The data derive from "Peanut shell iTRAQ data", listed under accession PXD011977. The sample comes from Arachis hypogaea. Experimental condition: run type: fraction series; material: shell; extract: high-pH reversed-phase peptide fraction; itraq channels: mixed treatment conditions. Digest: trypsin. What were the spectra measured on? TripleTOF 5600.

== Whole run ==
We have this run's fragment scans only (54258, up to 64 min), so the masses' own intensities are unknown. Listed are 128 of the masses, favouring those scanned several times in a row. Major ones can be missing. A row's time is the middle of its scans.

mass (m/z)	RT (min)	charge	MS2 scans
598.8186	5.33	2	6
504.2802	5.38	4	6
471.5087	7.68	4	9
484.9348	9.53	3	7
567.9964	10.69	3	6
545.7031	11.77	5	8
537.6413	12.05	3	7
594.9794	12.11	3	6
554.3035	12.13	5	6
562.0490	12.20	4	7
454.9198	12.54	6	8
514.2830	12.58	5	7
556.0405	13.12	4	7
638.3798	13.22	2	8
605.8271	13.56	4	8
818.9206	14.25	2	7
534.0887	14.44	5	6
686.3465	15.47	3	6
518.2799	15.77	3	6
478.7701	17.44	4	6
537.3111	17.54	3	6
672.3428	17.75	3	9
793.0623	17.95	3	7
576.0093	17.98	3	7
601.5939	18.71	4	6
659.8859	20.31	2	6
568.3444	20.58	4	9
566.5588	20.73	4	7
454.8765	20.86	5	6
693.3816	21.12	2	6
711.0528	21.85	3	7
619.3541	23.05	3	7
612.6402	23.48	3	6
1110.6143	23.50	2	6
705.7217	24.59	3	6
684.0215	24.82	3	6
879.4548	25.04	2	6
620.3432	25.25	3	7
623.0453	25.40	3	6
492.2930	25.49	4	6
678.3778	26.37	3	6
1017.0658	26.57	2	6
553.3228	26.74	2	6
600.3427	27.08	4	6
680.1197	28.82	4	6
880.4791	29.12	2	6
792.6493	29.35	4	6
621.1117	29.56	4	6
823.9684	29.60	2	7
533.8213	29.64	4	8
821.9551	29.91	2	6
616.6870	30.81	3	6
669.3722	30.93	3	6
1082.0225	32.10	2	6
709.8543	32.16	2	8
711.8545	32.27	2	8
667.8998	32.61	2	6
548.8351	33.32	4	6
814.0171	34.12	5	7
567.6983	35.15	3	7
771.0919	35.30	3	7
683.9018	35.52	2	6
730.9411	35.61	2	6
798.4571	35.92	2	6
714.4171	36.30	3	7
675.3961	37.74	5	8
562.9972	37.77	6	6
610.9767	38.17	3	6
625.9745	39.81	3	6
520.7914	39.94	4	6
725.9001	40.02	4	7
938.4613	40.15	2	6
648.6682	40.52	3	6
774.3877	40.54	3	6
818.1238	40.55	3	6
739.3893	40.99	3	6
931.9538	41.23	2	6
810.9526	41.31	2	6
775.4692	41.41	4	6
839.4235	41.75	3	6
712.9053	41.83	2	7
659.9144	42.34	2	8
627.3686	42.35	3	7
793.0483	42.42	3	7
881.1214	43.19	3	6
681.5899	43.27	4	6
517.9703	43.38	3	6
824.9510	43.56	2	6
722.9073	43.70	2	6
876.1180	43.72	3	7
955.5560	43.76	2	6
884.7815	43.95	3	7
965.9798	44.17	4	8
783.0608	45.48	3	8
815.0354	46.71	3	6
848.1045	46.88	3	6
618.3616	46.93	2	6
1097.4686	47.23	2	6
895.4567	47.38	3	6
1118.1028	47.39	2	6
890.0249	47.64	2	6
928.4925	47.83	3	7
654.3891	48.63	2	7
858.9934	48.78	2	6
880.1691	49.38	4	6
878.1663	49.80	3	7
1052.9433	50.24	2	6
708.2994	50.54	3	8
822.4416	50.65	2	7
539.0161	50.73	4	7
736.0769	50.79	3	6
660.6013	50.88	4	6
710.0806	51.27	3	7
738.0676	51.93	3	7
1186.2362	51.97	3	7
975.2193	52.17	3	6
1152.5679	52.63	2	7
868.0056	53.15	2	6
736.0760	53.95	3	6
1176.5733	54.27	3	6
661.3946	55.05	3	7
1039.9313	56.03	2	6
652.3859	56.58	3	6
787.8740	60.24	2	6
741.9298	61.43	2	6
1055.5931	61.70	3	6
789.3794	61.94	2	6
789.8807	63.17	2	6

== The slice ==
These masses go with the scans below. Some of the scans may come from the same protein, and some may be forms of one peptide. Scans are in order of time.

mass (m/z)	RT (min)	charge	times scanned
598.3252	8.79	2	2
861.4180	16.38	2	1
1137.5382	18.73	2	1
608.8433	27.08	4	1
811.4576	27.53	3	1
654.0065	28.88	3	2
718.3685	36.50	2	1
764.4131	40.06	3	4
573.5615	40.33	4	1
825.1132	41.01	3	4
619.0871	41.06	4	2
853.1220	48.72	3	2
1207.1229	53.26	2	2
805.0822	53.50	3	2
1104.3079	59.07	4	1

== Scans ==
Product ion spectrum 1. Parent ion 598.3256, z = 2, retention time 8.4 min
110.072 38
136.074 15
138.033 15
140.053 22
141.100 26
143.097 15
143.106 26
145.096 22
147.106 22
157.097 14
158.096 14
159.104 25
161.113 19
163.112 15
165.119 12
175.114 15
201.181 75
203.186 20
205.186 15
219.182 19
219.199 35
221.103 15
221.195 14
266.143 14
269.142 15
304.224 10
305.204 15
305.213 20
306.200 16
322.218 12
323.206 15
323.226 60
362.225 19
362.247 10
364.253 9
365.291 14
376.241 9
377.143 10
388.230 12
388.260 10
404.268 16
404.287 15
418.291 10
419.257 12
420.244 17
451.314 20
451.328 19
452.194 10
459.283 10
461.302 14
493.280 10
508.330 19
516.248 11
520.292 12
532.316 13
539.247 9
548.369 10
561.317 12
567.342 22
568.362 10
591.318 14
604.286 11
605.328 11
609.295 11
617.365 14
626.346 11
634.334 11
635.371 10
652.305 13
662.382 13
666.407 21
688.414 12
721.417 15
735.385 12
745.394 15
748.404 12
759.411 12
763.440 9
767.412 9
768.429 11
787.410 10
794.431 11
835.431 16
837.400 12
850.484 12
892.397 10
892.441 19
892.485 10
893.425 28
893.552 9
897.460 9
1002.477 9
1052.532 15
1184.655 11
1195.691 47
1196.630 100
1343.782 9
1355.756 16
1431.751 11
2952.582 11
Matches: no confident match

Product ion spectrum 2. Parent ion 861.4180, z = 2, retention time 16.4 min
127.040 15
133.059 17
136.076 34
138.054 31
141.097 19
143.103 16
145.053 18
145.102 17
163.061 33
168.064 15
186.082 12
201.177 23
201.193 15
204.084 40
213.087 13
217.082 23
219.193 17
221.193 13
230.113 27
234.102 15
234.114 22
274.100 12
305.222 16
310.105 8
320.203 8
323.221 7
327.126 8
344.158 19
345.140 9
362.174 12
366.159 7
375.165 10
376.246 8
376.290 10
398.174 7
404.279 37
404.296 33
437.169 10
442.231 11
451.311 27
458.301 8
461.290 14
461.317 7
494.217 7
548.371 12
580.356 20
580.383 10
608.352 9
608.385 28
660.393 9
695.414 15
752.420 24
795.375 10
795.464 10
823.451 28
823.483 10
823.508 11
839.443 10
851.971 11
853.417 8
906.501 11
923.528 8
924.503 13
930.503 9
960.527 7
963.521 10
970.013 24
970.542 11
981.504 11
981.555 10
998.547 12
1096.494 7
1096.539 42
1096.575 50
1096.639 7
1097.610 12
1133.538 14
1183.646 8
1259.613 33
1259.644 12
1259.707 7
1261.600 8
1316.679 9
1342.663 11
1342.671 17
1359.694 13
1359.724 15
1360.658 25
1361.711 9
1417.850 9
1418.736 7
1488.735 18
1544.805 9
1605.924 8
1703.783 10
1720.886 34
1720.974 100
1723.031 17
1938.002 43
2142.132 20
Matches:
  (+304.21)-VGFSGATGDYTQTN (prob. 0.99)
Protein: Legume lectin domain-containing protein (Ahy_B09g098661, A0A444XRU7)
Interpreted peaks: 133.06 y(1), 136.08 imm(Y), 217.08 y(2)-17, 230.11 internal-GAT, 274.10 internal-TGD, 344.16 y(3)-18, 345.14 y(3)-17, 362.17 y(3), 376.29 a(1), 404.28 b(1), 580.38 a(3), 695.41 b(4), 752.42 b(5), 795.46 a(6), 823.45 b(6), 906.50 b(7)-18, 924.50 b(7), 963.52 b(8)-18, 1096.58 b(9), 1259.61 b(10), 1342.66 b(11)-18, 1360.66 b(11), 1488.74 b(12)

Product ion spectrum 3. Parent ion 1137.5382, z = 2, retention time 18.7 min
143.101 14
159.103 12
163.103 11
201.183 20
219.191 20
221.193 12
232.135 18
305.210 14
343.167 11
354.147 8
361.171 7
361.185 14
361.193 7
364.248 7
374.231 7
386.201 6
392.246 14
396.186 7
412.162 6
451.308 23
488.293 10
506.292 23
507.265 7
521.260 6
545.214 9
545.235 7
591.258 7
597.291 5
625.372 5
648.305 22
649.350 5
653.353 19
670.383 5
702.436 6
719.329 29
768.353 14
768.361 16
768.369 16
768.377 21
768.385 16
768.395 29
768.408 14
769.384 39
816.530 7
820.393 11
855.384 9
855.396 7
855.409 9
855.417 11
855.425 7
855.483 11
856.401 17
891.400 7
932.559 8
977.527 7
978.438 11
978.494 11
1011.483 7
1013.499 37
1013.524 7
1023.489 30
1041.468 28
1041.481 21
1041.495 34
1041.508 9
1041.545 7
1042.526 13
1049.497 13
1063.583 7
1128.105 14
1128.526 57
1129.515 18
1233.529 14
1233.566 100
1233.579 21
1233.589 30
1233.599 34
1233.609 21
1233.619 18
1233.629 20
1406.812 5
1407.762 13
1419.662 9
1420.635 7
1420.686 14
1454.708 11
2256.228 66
Matches:
  (+304.21)-SNFDSWPSASATAGTEEGR (prob. 0.98)
Protein: HP domain-containing protein (Ahy_A03g015563, A0A445E0T2)
Interpreted peaks: 343.17 y(3)-18, 361.19 y(3), 364.25 a(1), 392.25 b(1), 506.29 b(2), 625.37 a(3), 648.31 y(6), 653.35 b(3), 719.33 y(7), 768.39 b(4), 820.39 y(8), 855.42 b(5), 891.40 y(9), 978.44 y(10), 1013.50 a(6), 1023.49 b(6)-18, 1041.50 b(6), 1049.50 y(11), 1128.53 precursor-18^2+, 1233.57 y(13), 1419.66 y(14), 1454.71 b(11)

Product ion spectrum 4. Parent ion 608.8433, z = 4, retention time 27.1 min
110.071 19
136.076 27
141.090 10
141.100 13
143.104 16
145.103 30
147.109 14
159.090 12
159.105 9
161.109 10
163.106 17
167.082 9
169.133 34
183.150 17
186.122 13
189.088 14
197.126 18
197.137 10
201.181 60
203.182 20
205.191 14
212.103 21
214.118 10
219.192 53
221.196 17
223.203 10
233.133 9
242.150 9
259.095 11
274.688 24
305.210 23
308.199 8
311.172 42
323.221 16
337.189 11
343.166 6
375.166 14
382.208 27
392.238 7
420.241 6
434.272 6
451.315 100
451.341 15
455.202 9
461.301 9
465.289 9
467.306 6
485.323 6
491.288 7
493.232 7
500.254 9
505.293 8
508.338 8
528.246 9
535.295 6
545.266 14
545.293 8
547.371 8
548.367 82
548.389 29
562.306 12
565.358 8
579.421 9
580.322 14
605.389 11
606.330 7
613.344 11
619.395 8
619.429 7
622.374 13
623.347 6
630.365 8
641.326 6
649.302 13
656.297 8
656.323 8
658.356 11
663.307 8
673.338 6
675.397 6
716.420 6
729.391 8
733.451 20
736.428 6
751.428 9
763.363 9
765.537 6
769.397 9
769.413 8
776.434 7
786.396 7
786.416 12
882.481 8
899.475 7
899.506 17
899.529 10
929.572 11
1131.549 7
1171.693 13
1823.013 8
Matches:
  (+304.21)-SSTPVNEEIPPLLEGGGK(+304.21) (prob. 0.90)
Protein: HP domain-containing protein (Ahy_A03g015563, A0A445E0T2)
Interpreted peaks: 305.21 tag ion, 392.24 b(1), 451.32 y(1), 508.34 y(2), 562.31 b(3)-18, 565.36 y(3), 580.32 b(3), 622.37 y(4), 751.43 y(5), 776.43 b(5), 1131.55 b(8)-17, 1171.69 y(9)

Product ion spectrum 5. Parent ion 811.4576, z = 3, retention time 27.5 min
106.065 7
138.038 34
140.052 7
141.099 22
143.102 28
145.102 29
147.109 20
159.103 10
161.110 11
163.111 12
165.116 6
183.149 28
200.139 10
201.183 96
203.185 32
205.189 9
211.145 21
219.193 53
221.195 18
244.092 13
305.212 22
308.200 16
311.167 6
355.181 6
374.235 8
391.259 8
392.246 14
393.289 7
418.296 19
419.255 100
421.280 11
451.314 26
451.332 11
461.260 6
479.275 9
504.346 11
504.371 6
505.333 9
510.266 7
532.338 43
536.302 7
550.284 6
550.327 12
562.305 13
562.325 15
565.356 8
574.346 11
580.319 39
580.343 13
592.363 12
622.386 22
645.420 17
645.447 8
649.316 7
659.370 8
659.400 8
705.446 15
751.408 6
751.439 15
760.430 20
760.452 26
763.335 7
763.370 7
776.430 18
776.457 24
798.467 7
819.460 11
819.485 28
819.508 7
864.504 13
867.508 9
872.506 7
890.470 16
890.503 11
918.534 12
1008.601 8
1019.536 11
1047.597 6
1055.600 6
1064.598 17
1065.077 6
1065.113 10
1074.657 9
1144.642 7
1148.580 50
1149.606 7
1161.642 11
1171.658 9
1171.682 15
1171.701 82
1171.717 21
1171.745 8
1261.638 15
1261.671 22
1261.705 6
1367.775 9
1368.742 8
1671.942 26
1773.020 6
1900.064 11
Same neutral mass as scan 4, at another charge and at about the same time. Recurring here: scan 4's b(1), b(3), y(1), y(3), y(4), y(5) and y(9).
Matches:
  (+304.21)-SSTPVNEEIPPLLEGGGK(+304.21) (prob. 0.99)
Protein: HP domain-containing protein (Ahy_A03g015563, A0A445E0T2)
Interpreted peaks: 244.09 internal-EGG, 305.21 tag ion, 308.20 internal-IPP, 392.25 b(1), 421.28 internal-IPPL, 451.31 y(1), 461.26 b(2)-18, 479.28 b(2), 550.33 internal-PPLLE, 562.31 b(3)-18, 565.36 y(3), 580.32 b(3), 622.39 y(4), 659.37 b(4)-18, 751.44 y(5), 776.46 b(5), 864.50 y(6), 890.50 b(6), 1019.54 b(7), 1074.66 y(8), 1148.58 b(8), 1171.70 y(9), 1261.67 b(9)

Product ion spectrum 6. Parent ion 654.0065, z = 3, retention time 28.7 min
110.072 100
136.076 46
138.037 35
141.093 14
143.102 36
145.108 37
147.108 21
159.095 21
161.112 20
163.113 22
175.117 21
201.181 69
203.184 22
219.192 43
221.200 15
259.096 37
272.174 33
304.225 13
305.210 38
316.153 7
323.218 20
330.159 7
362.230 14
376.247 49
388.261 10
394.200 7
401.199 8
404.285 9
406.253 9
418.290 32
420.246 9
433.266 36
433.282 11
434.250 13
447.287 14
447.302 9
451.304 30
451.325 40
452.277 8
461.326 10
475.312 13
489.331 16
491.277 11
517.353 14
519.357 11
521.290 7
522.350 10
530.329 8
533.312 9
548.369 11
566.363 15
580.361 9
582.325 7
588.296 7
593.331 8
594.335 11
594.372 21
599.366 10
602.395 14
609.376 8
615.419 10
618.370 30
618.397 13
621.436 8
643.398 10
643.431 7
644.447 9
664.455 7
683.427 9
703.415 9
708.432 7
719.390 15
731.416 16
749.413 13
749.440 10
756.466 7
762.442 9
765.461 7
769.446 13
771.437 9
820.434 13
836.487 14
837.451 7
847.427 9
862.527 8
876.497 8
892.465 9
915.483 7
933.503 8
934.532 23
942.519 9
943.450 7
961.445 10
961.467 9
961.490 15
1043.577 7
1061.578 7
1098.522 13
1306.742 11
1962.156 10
Matches:
  (+304.21)-AIEMIHN(+0.98)DSELGGLR (prob. 0.45)
  another sequence or form (prob. 0.55)
Protein: ArsA/GET3 Anion-transporting ATPase-like domain-containing protein (Ahy_A03g016915, A0A445E4P9), if the peptide is right
Interpreted peaks: 110.07 imm(H), 175.12 y(1), 305.21 tag ion, 376.25 b(1), 489.33 b(2), 491.28 b(6)-18^2+, 618.37 b(3), 731.42 y(7), 749.41 b(4), 943.45 y(9)-18, 961.47 y(9), 1098.52 y(10)

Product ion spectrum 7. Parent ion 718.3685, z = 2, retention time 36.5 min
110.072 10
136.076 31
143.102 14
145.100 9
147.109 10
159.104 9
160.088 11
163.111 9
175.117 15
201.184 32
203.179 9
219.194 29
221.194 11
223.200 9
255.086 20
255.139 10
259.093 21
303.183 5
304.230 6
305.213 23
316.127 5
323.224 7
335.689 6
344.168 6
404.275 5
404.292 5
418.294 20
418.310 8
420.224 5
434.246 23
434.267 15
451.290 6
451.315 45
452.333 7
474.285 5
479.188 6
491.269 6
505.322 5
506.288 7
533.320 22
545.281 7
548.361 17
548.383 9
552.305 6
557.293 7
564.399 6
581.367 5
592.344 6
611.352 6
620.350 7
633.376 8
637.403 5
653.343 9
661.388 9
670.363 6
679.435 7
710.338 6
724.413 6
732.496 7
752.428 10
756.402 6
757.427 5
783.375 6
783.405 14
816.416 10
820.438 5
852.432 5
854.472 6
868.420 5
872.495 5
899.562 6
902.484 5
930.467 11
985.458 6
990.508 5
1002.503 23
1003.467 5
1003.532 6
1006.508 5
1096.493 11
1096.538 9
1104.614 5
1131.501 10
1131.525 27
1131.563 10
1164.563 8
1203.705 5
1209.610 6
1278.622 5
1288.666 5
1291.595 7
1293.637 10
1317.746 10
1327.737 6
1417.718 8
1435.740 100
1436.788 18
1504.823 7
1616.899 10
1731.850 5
Matches:
  (+304.21)-EWYFFSPR (prob. 0.85)
  another sequence or form (prob. 0.15)
Protein: glutathione transferase (Ahy_A03g011256, A0A445DQ74)
Interpreted peaks: 136.08 imm(Y), 175.12 y(1), 305.21 tag ion, 592.34 a(2), 653.34 y(5), 783.41 b(3), 816.42 y(6), 930.47 b(4), 985.46 y(7)-17, 1002.50 y(7), 1164.56 b(6), 1435.74 precursor

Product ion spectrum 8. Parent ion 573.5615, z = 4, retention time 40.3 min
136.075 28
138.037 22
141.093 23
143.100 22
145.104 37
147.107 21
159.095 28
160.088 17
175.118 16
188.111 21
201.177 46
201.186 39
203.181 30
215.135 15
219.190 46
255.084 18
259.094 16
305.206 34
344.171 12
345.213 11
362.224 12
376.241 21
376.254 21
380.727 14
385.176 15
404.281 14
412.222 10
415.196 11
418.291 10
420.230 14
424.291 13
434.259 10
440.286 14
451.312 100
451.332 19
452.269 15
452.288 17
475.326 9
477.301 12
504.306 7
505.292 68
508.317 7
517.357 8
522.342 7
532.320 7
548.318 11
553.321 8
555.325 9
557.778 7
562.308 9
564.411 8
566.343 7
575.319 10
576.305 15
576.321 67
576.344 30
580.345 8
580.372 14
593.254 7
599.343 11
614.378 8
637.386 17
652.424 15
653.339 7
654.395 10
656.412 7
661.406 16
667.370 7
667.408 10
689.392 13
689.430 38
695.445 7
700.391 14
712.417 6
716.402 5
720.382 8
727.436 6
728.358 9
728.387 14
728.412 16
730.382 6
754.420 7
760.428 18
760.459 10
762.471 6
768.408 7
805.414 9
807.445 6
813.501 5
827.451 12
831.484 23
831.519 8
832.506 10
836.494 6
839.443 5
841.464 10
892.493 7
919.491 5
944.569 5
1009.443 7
Matches:
  (+304.21)-AEALAALNSAFSSSSEK(+304.21) (prob. 0.99)
Protein: HP domain-containing protein (Ahy_A03g015563, A0A445E0T2)
Interpreted peaks: 376.25 b(1), 412.22 y(5)-18^2+, 451.31 y(1), 477.30 a(2), 505.29 b(2), 576.32 b(3), 580.37 y(2), 754.42 y(4), 760.46 b(5), 831.48 b(6), 841.46 y(5), 944.57 b(7)

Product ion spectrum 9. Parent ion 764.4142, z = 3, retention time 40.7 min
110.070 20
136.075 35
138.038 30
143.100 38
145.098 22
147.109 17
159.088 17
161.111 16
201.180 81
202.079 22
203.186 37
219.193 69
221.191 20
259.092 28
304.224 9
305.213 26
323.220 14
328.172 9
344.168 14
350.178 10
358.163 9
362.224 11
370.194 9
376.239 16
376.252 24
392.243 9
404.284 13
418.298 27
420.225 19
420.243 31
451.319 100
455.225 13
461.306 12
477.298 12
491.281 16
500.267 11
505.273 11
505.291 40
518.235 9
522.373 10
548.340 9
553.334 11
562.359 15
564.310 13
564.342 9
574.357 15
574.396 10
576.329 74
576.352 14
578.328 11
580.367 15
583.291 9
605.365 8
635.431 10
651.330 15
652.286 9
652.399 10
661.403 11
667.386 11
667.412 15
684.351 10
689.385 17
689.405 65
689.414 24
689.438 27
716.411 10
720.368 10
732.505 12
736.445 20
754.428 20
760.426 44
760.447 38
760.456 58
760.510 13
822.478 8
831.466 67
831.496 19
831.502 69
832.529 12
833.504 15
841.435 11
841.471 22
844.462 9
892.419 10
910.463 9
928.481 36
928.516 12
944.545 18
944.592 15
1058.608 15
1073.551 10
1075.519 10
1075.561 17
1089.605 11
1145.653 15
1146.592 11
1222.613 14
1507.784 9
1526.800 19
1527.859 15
The same neutral mass as scan 8, in a different charge state and at about the same time. Shared peaks include scan 8's b(2), b(3), b(5), b(6), y(1), y(2), y(4) and y(5).
Matches:
  (+304.21)-AEALAALNSAFSSSSEK(+304.21) (prob. 0.99)
Protein: HP domain-containing protein (Ahy_A03g015563, A0A445E0T2)
Interpreted peaks: 305.21 tag ion, 376.25 b(1), 451.32 y(1), 477.30 a(2), 505.29 b(2), 548.34 a(3), 562.36 y(2)-18, 576.33 b(3), 580.37 y(2), 667.39 y(3), 689.41 b(4), 754.43 y(4), 760.45 b(5), 831.50 b(6), 841.47 y(5), 910.46 y(6)-18, 928.48 y(6), 1058.61 b(8), 1075.56 y(7), 1145.65 b(9), 1146.59 y(8)

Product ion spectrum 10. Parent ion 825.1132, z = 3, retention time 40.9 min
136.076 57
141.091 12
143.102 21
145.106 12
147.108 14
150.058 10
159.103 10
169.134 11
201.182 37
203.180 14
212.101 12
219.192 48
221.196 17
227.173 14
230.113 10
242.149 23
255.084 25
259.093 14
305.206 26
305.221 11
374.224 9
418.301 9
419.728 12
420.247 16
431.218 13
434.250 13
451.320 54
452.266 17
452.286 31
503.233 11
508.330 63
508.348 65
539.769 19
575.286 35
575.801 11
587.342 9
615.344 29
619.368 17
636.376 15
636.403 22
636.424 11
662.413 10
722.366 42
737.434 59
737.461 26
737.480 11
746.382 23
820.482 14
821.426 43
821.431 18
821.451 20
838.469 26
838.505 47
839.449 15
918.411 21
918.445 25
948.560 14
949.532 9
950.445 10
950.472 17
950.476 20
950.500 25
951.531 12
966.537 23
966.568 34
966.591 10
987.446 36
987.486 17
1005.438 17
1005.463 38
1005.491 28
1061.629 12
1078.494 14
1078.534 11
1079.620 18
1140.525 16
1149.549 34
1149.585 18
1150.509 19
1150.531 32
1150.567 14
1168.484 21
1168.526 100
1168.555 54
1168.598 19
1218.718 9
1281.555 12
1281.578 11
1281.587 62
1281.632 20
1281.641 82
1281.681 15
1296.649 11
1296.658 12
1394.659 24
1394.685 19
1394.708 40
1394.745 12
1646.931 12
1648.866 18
Matches:
  (+304.21)-FYMGDSYIILQTTQGK(+304.21) (prob. 0.99)
Protein: HP domain-containing protein (Ahy_A03g015563, A0A445E0T2)
Interpreted peaks: 136.08 imm(Y), 451.32 y(1), 452.29 b(1), 508.35 y(2), 587.34 a(2), 615.34 b(2), 619.37 y(3)-17, 636.40 y(3), 737.43 y(4), 746.38 b(3), 820.48 y(5)-18, 821.45 y(5)-17, 838.51 y(5), 918.45 b(5), 948.56 y(6)-18, 949.53 y(6)-17, 966.57 y(6), 987.45 b(6)-18, 1005.46 b(6), 1061.63 y(7)-18, 1079.62 y(7), 1150.51 b(7)-18, 1168.53 b(7), 1281.63 b(8), 1394.71 b(9)

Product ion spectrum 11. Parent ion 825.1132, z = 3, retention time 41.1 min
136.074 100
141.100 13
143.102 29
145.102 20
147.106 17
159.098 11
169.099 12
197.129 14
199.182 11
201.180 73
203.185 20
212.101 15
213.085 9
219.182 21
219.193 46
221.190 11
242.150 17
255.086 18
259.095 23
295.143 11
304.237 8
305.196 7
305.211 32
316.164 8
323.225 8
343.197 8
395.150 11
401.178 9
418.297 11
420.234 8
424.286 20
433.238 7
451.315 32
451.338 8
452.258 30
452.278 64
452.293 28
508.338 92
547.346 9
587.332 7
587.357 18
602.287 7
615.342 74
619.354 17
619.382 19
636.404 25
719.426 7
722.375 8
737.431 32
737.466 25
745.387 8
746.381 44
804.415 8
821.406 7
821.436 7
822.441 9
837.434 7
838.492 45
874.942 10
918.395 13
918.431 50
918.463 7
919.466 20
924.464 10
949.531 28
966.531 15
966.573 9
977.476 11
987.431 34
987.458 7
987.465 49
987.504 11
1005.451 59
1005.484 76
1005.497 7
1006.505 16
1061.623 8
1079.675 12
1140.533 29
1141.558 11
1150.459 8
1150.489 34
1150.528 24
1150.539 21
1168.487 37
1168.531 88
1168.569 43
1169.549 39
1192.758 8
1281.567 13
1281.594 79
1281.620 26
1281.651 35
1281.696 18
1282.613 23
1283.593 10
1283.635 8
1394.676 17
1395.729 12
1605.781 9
The same precursor as scan 10 and at about the same time. The peaks in common include that scan's b(5), b(6), b(7), b(8), y(1), y(2), y(3) and y(5).
Matches:
  (+304.21)-FYMGDSYIILQTTQGK(+304.21) (prob. 0.99)
Protein: HP domain-containing protein (Ahy_A03g015563, A0A445E0T2)
Interpreted peaks: 136.07 imm(Y), 305.21 tag ion, 343.20 internal-LQT, 424.29 a(1), 451.32 y(1), 452.28 b(1), 508.34 y(2), 587.36 a(2), 615.34 b(2), 619.38 y(3)-17, 636.40 y(3), 719.43 y(4)-18, 746.38 b(3), 838.49 y(5), 918.43 b(5), 949.53 y(6)-17, 987.46 b(6)-18, 1005.45 b(6), 1061.62 y(7)-18, 1140.53 a(7), 1150.53 b(7)-18, 1168.53 b(7), 1281.62 b(8), 1282.61 b(8) M+1, 1394.68 b(9)

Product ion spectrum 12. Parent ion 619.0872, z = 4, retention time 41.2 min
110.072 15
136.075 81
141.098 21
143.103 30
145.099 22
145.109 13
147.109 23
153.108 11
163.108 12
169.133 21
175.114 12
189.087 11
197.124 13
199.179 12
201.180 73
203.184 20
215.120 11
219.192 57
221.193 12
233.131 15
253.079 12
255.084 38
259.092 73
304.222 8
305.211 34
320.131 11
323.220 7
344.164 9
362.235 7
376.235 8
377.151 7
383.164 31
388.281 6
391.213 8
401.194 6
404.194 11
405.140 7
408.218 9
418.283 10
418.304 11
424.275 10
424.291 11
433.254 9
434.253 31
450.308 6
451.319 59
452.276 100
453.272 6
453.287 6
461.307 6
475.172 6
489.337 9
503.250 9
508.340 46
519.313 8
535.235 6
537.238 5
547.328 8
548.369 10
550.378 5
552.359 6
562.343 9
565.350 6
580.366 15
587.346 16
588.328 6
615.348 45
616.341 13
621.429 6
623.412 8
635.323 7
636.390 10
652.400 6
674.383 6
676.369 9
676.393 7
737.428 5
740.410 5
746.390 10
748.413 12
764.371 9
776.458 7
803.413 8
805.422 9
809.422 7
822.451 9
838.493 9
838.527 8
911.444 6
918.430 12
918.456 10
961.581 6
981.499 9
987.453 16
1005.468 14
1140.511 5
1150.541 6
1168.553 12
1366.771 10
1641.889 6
The same neutral mass as scan 10, at another charge and at about the same time. Shared peaks include that scan's b(2), b(3), b(5), b(6), y(1), y(2), y(3) and y(5).
Matches:
  (+304.21)-FYMGDSYIILQTTQGK(+304.21) (prob. 0.99)
Protein: HP domain-containing protein (Ahy_A03g015563, A0A445E0T2)
Interpreted peaks: 136.08 imm(Y), 305.21 tag ion, 424.29 a(1), 451.32 y(1), 452.28 b(1), 508.34 y(2), 587.35 a(2), 615.35 b(2), 636.39 y(3), 746.39 b(3), 803.41 b(4), 838.49 y(5), 918.43 b(5), 987.45 b(6)-18, 1005.47 b(6), 1150.54 b(7)-18

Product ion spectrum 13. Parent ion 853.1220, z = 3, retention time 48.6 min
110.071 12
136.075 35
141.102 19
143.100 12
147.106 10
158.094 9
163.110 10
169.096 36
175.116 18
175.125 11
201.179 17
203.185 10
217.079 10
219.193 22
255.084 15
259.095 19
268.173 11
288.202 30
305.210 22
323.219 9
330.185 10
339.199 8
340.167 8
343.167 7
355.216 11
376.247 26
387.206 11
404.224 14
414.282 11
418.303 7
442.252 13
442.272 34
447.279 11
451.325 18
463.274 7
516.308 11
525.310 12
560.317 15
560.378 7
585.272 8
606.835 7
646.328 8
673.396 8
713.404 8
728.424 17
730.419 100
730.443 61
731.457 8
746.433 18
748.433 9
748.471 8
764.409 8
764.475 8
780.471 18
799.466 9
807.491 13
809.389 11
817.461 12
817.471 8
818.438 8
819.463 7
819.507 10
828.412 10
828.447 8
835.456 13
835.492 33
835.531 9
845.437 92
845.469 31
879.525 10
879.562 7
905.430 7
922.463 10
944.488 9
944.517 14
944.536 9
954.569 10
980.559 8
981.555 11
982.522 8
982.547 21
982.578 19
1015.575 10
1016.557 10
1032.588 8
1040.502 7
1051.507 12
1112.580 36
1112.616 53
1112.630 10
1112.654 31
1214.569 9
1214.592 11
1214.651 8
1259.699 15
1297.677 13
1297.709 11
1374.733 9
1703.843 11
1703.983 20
Matches:
  (+304.21)-HPGIAVSTYIYELYNEDLR (prob. 0.90)
Protein: glucan endo-1,3-beta-D-glucosidase (Ahy_A03g010816, A0A445DNL0)
Interpreted peaks: 110.07 imm(H), 136.08 imm(Y), 158.09 y(1)-17, 175.12 y(1), 288.20 y(2), 355.22 b(4)^2+, 414.28 a(1), 442.27 b(1), 525.31 b(8)-18^2+, 606.84 b(9)-18^2+, 646.33 y(5), 780.47 b(5), 809.39 y(6), 818.44 b(12)^2+, 879.53 b(6), 905.43 y(7)-17, 922.46 y(7), 1051.51 y(8), 1214.57 y(9)

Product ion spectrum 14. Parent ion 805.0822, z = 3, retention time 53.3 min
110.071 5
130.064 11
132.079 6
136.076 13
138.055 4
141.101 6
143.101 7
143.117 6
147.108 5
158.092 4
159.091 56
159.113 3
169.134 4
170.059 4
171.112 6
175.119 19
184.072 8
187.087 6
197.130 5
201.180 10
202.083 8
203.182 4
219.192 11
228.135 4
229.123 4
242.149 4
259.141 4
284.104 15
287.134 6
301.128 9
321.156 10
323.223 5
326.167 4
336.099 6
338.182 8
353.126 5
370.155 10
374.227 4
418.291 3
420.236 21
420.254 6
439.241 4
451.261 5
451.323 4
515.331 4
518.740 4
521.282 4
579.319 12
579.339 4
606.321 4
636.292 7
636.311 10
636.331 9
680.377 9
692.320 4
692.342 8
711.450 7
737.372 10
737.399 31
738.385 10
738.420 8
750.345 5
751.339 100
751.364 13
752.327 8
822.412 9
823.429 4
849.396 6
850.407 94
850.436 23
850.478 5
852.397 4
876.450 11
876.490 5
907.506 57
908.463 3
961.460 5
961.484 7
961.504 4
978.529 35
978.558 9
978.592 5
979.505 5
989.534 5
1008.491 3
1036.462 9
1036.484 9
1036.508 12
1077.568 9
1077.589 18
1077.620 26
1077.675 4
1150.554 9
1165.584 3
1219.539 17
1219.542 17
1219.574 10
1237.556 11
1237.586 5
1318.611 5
Matches:
  (+304.21)-DTDDVWNSVVAGLGTGALYR (prob. 0.99)
Protein: Lipoxygenase (Ahy_A08g038996, A0A445BVA9)
Interpreted peaks: 136.08 imm(Y), 143.12 internal-VA-28, 158.09 y(1)-17, 159.09 imm(W), 171.11 internal-VA, 175.12 y(1), 184.07 internal-NS-18, 202.08 internal-NS, 228.14 internal-VAG, 242.15 internal-AGL, 287.13 internal-GTGA, 301.13 internal-WN, 321.16 y(2)-17, 338.18 y(2), 420.24 b(1), 451.26 y(3), 521.28 b(2), 579.32 y(5), 636.31 b(3), 680.38 y(6), 737.40 y(7), 751.34 b(4), 822.41 a(5), 823.43 y(16)-17^2+, 850.41 b(5), 850.48 y(8), 907.51 y(9), 961.50 y(10)-17, 978.53 y(10), 1008.49 a(6), 1036.48 b(6), 1077.62 y(11), 1150.55 b(7), 1219.54 b(8)-18, 1237.56 b(8), 1318.61 b(9)-18

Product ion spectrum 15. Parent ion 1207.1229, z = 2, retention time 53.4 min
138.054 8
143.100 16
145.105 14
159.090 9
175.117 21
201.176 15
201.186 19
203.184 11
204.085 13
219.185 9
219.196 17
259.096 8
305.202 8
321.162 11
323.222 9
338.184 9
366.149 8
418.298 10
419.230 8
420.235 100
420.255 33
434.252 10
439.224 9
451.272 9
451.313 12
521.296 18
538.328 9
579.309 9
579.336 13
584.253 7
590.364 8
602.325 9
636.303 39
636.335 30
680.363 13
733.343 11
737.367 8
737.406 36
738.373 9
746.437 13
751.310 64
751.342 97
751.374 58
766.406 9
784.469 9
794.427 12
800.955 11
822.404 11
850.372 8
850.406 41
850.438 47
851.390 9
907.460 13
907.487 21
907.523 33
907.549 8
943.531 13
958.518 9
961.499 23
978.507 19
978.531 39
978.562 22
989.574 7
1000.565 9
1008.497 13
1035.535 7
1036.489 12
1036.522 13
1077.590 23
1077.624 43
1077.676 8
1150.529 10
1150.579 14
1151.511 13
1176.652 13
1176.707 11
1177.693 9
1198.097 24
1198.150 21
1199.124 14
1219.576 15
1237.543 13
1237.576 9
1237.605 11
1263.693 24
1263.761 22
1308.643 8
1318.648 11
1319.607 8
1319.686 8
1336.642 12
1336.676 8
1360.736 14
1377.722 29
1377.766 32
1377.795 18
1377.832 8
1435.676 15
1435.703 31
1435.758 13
The same neutral mass as scan 14, in a different charge state and at about the same time. The peaks in common include scan 14's b(8), y(1), y(2), y(3), y(6), y(7), y(9) and y(10).
Matches:
  (+304.21)-DTDDVWNSVVAGLGTGALYR (prob. 0.99)
Protein: Lipoxygenase (Ahy_A08g038996, A0A445BVA9)
Interpreted peaks: 159.09 imm(W), 175.12 y(1), 321.16 y(2)-17, 338.18 y(2), 420.24 b(1), 451.27 y(3), 521.30 b(2), 579.34 y(5), 636.30 b(3), 680.36 y(6), 733.34 b(4)-18, 737.41 y(7), 751.34 b(4), 850.41 b(5), 907.49 y(9), 961.50 y(10)-17, 978.53 y(10), 1008.50 a(6), 1036.49 b(6), 1077.59 y(11), 1150.53 b(7), 1176.65 y(12), 1198.10 precursor-18^2+, 1219.58 b(8)-18, 1237.58 b(8), 1263.69 y(13), 1308.64 a(9), 1319.61 b(9)-17, 1336.64 b(9), 1360.74 y(14)-17, 1377.77 y(14), 1435.70 b(10)

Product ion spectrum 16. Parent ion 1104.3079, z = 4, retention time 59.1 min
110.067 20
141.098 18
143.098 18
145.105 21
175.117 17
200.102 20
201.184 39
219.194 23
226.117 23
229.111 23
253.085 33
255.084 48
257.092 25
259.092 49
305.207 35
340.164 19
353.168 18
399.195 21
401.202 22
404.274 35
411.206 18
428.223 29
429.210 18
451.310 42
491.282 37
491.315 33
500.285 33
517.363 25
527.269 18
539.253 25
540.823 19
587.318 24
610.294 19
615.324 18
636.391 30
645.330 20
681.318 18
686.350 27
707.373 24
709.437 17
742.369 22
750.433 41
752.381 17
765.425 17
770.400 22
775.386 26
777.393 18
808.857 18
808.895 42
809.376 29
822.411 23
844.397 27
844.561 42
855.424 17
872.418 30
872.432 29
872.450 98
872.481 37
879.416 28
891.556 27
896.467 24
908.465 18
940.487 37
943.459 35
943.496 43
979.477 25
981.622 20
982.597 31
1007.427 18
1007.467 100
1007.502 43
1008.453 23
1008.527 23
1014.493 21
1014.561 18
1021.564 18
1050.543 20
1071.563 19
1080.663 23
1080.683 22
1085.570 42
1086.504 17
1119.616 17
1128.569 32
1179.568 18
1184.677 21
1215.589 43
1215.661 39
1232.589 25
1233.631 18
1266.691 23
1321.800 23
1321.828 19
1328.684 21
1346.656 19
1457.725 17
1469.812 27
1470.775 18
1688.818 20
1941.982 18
Matches:
  (+304.21)-WTDDGQPQGGAQAAAIAQAVEEQFLAQLSNAAPTSSPVER (prob. 0.90)
Protein: HECT-type E3 ubiquitin transferase (Ahy_B03g062033, A0A444ZT46)
Interpreted peaks: 175.12 y(1), 340.16 internal-PQGG, 500.29 y(4), 587.32 y(5), 707.37 b(3), 775.39 y(7), 855.42 y(8)-17, 872.45 y(8), 879.42 b(5), 943.50 y(9), 979.48 a(6), 1007.47 b(6), 1014.49 y(19)-17^2+, 1086.50 b(7)-18, 1128.57 y(11), 1215.59 y(12), 1232.59 b(8), 1328.68 y(13)

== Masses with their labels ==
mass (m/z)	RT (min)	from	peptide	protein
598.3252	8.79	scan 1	no label	-
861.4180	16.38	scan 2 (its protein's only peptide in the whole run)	(+304.21)-VGFSGATGDYTQTN	Legume lectin domain-containing protein (A0A444XRU7) (rests on one peptide)
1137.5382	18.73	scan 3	(+304.21)-SNFDSWPSASATAGTEEGR	HP domain-containing protein (A0A445E0T2)
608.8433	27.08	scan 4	(+304.21)-SSTPVNEEIPPLLEGGGK(+304.21)	HP domain-containing protein (A0A445E0T2)
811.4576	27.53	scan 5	(+304.21)-SSTPVNEEIPPLLEGGGK(+304.21)	HP domain-containing protein (A0A445E0T2)
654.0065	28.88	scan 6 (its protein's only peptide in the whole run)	(+304.21)-AIEMIHN(+0.98)DSELGGLR (only a guess)	ArsA/GET3 Anion-transporting ATPase-like domain-containing protein (A0A445E4P9), if the peptide is right (rests on one peptide)
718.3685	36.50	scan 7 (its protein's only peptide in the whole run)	(+304.21)-EWYFFSPR	glutathione transferase (A0A445DQ74) (rests on one peptide)
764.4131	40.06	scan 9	(+304.21)-AEALAALNSAFSSSSEK(+304.21)	HP domain-containing protein (A0A445E0T2)
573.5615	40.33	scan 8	(+304.21)-AEALAALNSAFSSSSEK(+304.21)	HP domain-containing protein (A0A445E0T2)
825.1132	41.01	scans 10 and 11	(+304.21)-FYMGDSYIILQTTQGK(+304.21)	HP domain-containing protein (A0A445E0T2)
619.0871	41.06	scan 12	(+304.21)-FYMGDSYIILQTTQGK(+304.21)	HP domain-containing protein (A0A445E0T2)
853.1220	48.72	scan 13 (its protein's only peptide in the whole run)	(+304.21)-HPGIAVSTYIYELYNEDLR	glucan endo-1,3-beta-D-glucosidase (A0A445DNL0) (rests on one peptide)
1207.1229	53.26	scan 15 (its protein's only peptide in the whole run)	(+304.21)-DTDDVWNSVVAGLGTGALYR	Lipoxygenase (A0A445BVA9) (rests on one peptide)
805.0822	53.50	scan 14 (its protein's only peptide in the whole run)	(+304.21)-DTDDVWNSVVAGLGTGALYR	Lipoxygenase (A0A445BVA9) (rests on one peptide)
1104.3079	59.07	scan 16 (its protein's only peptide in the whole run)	(+304.21)-WTDDGQPQGGAQAAAIAQAVEEQFLAQLSNAAPTSSPVER	HECT-type E3 ubiquitin transferase (A0A444ZT46) (rests on one peptide)

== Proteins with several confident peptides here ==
- Scans 3, 4, 5, 8, 9, 10, 11 and 12: 4 peptides of HP domain-containing protein (Ahy_A03g015563, A0A445E0T2). These scans cover residues 42-57, 339-357, 377-394 and 765-781 of its 970 residues.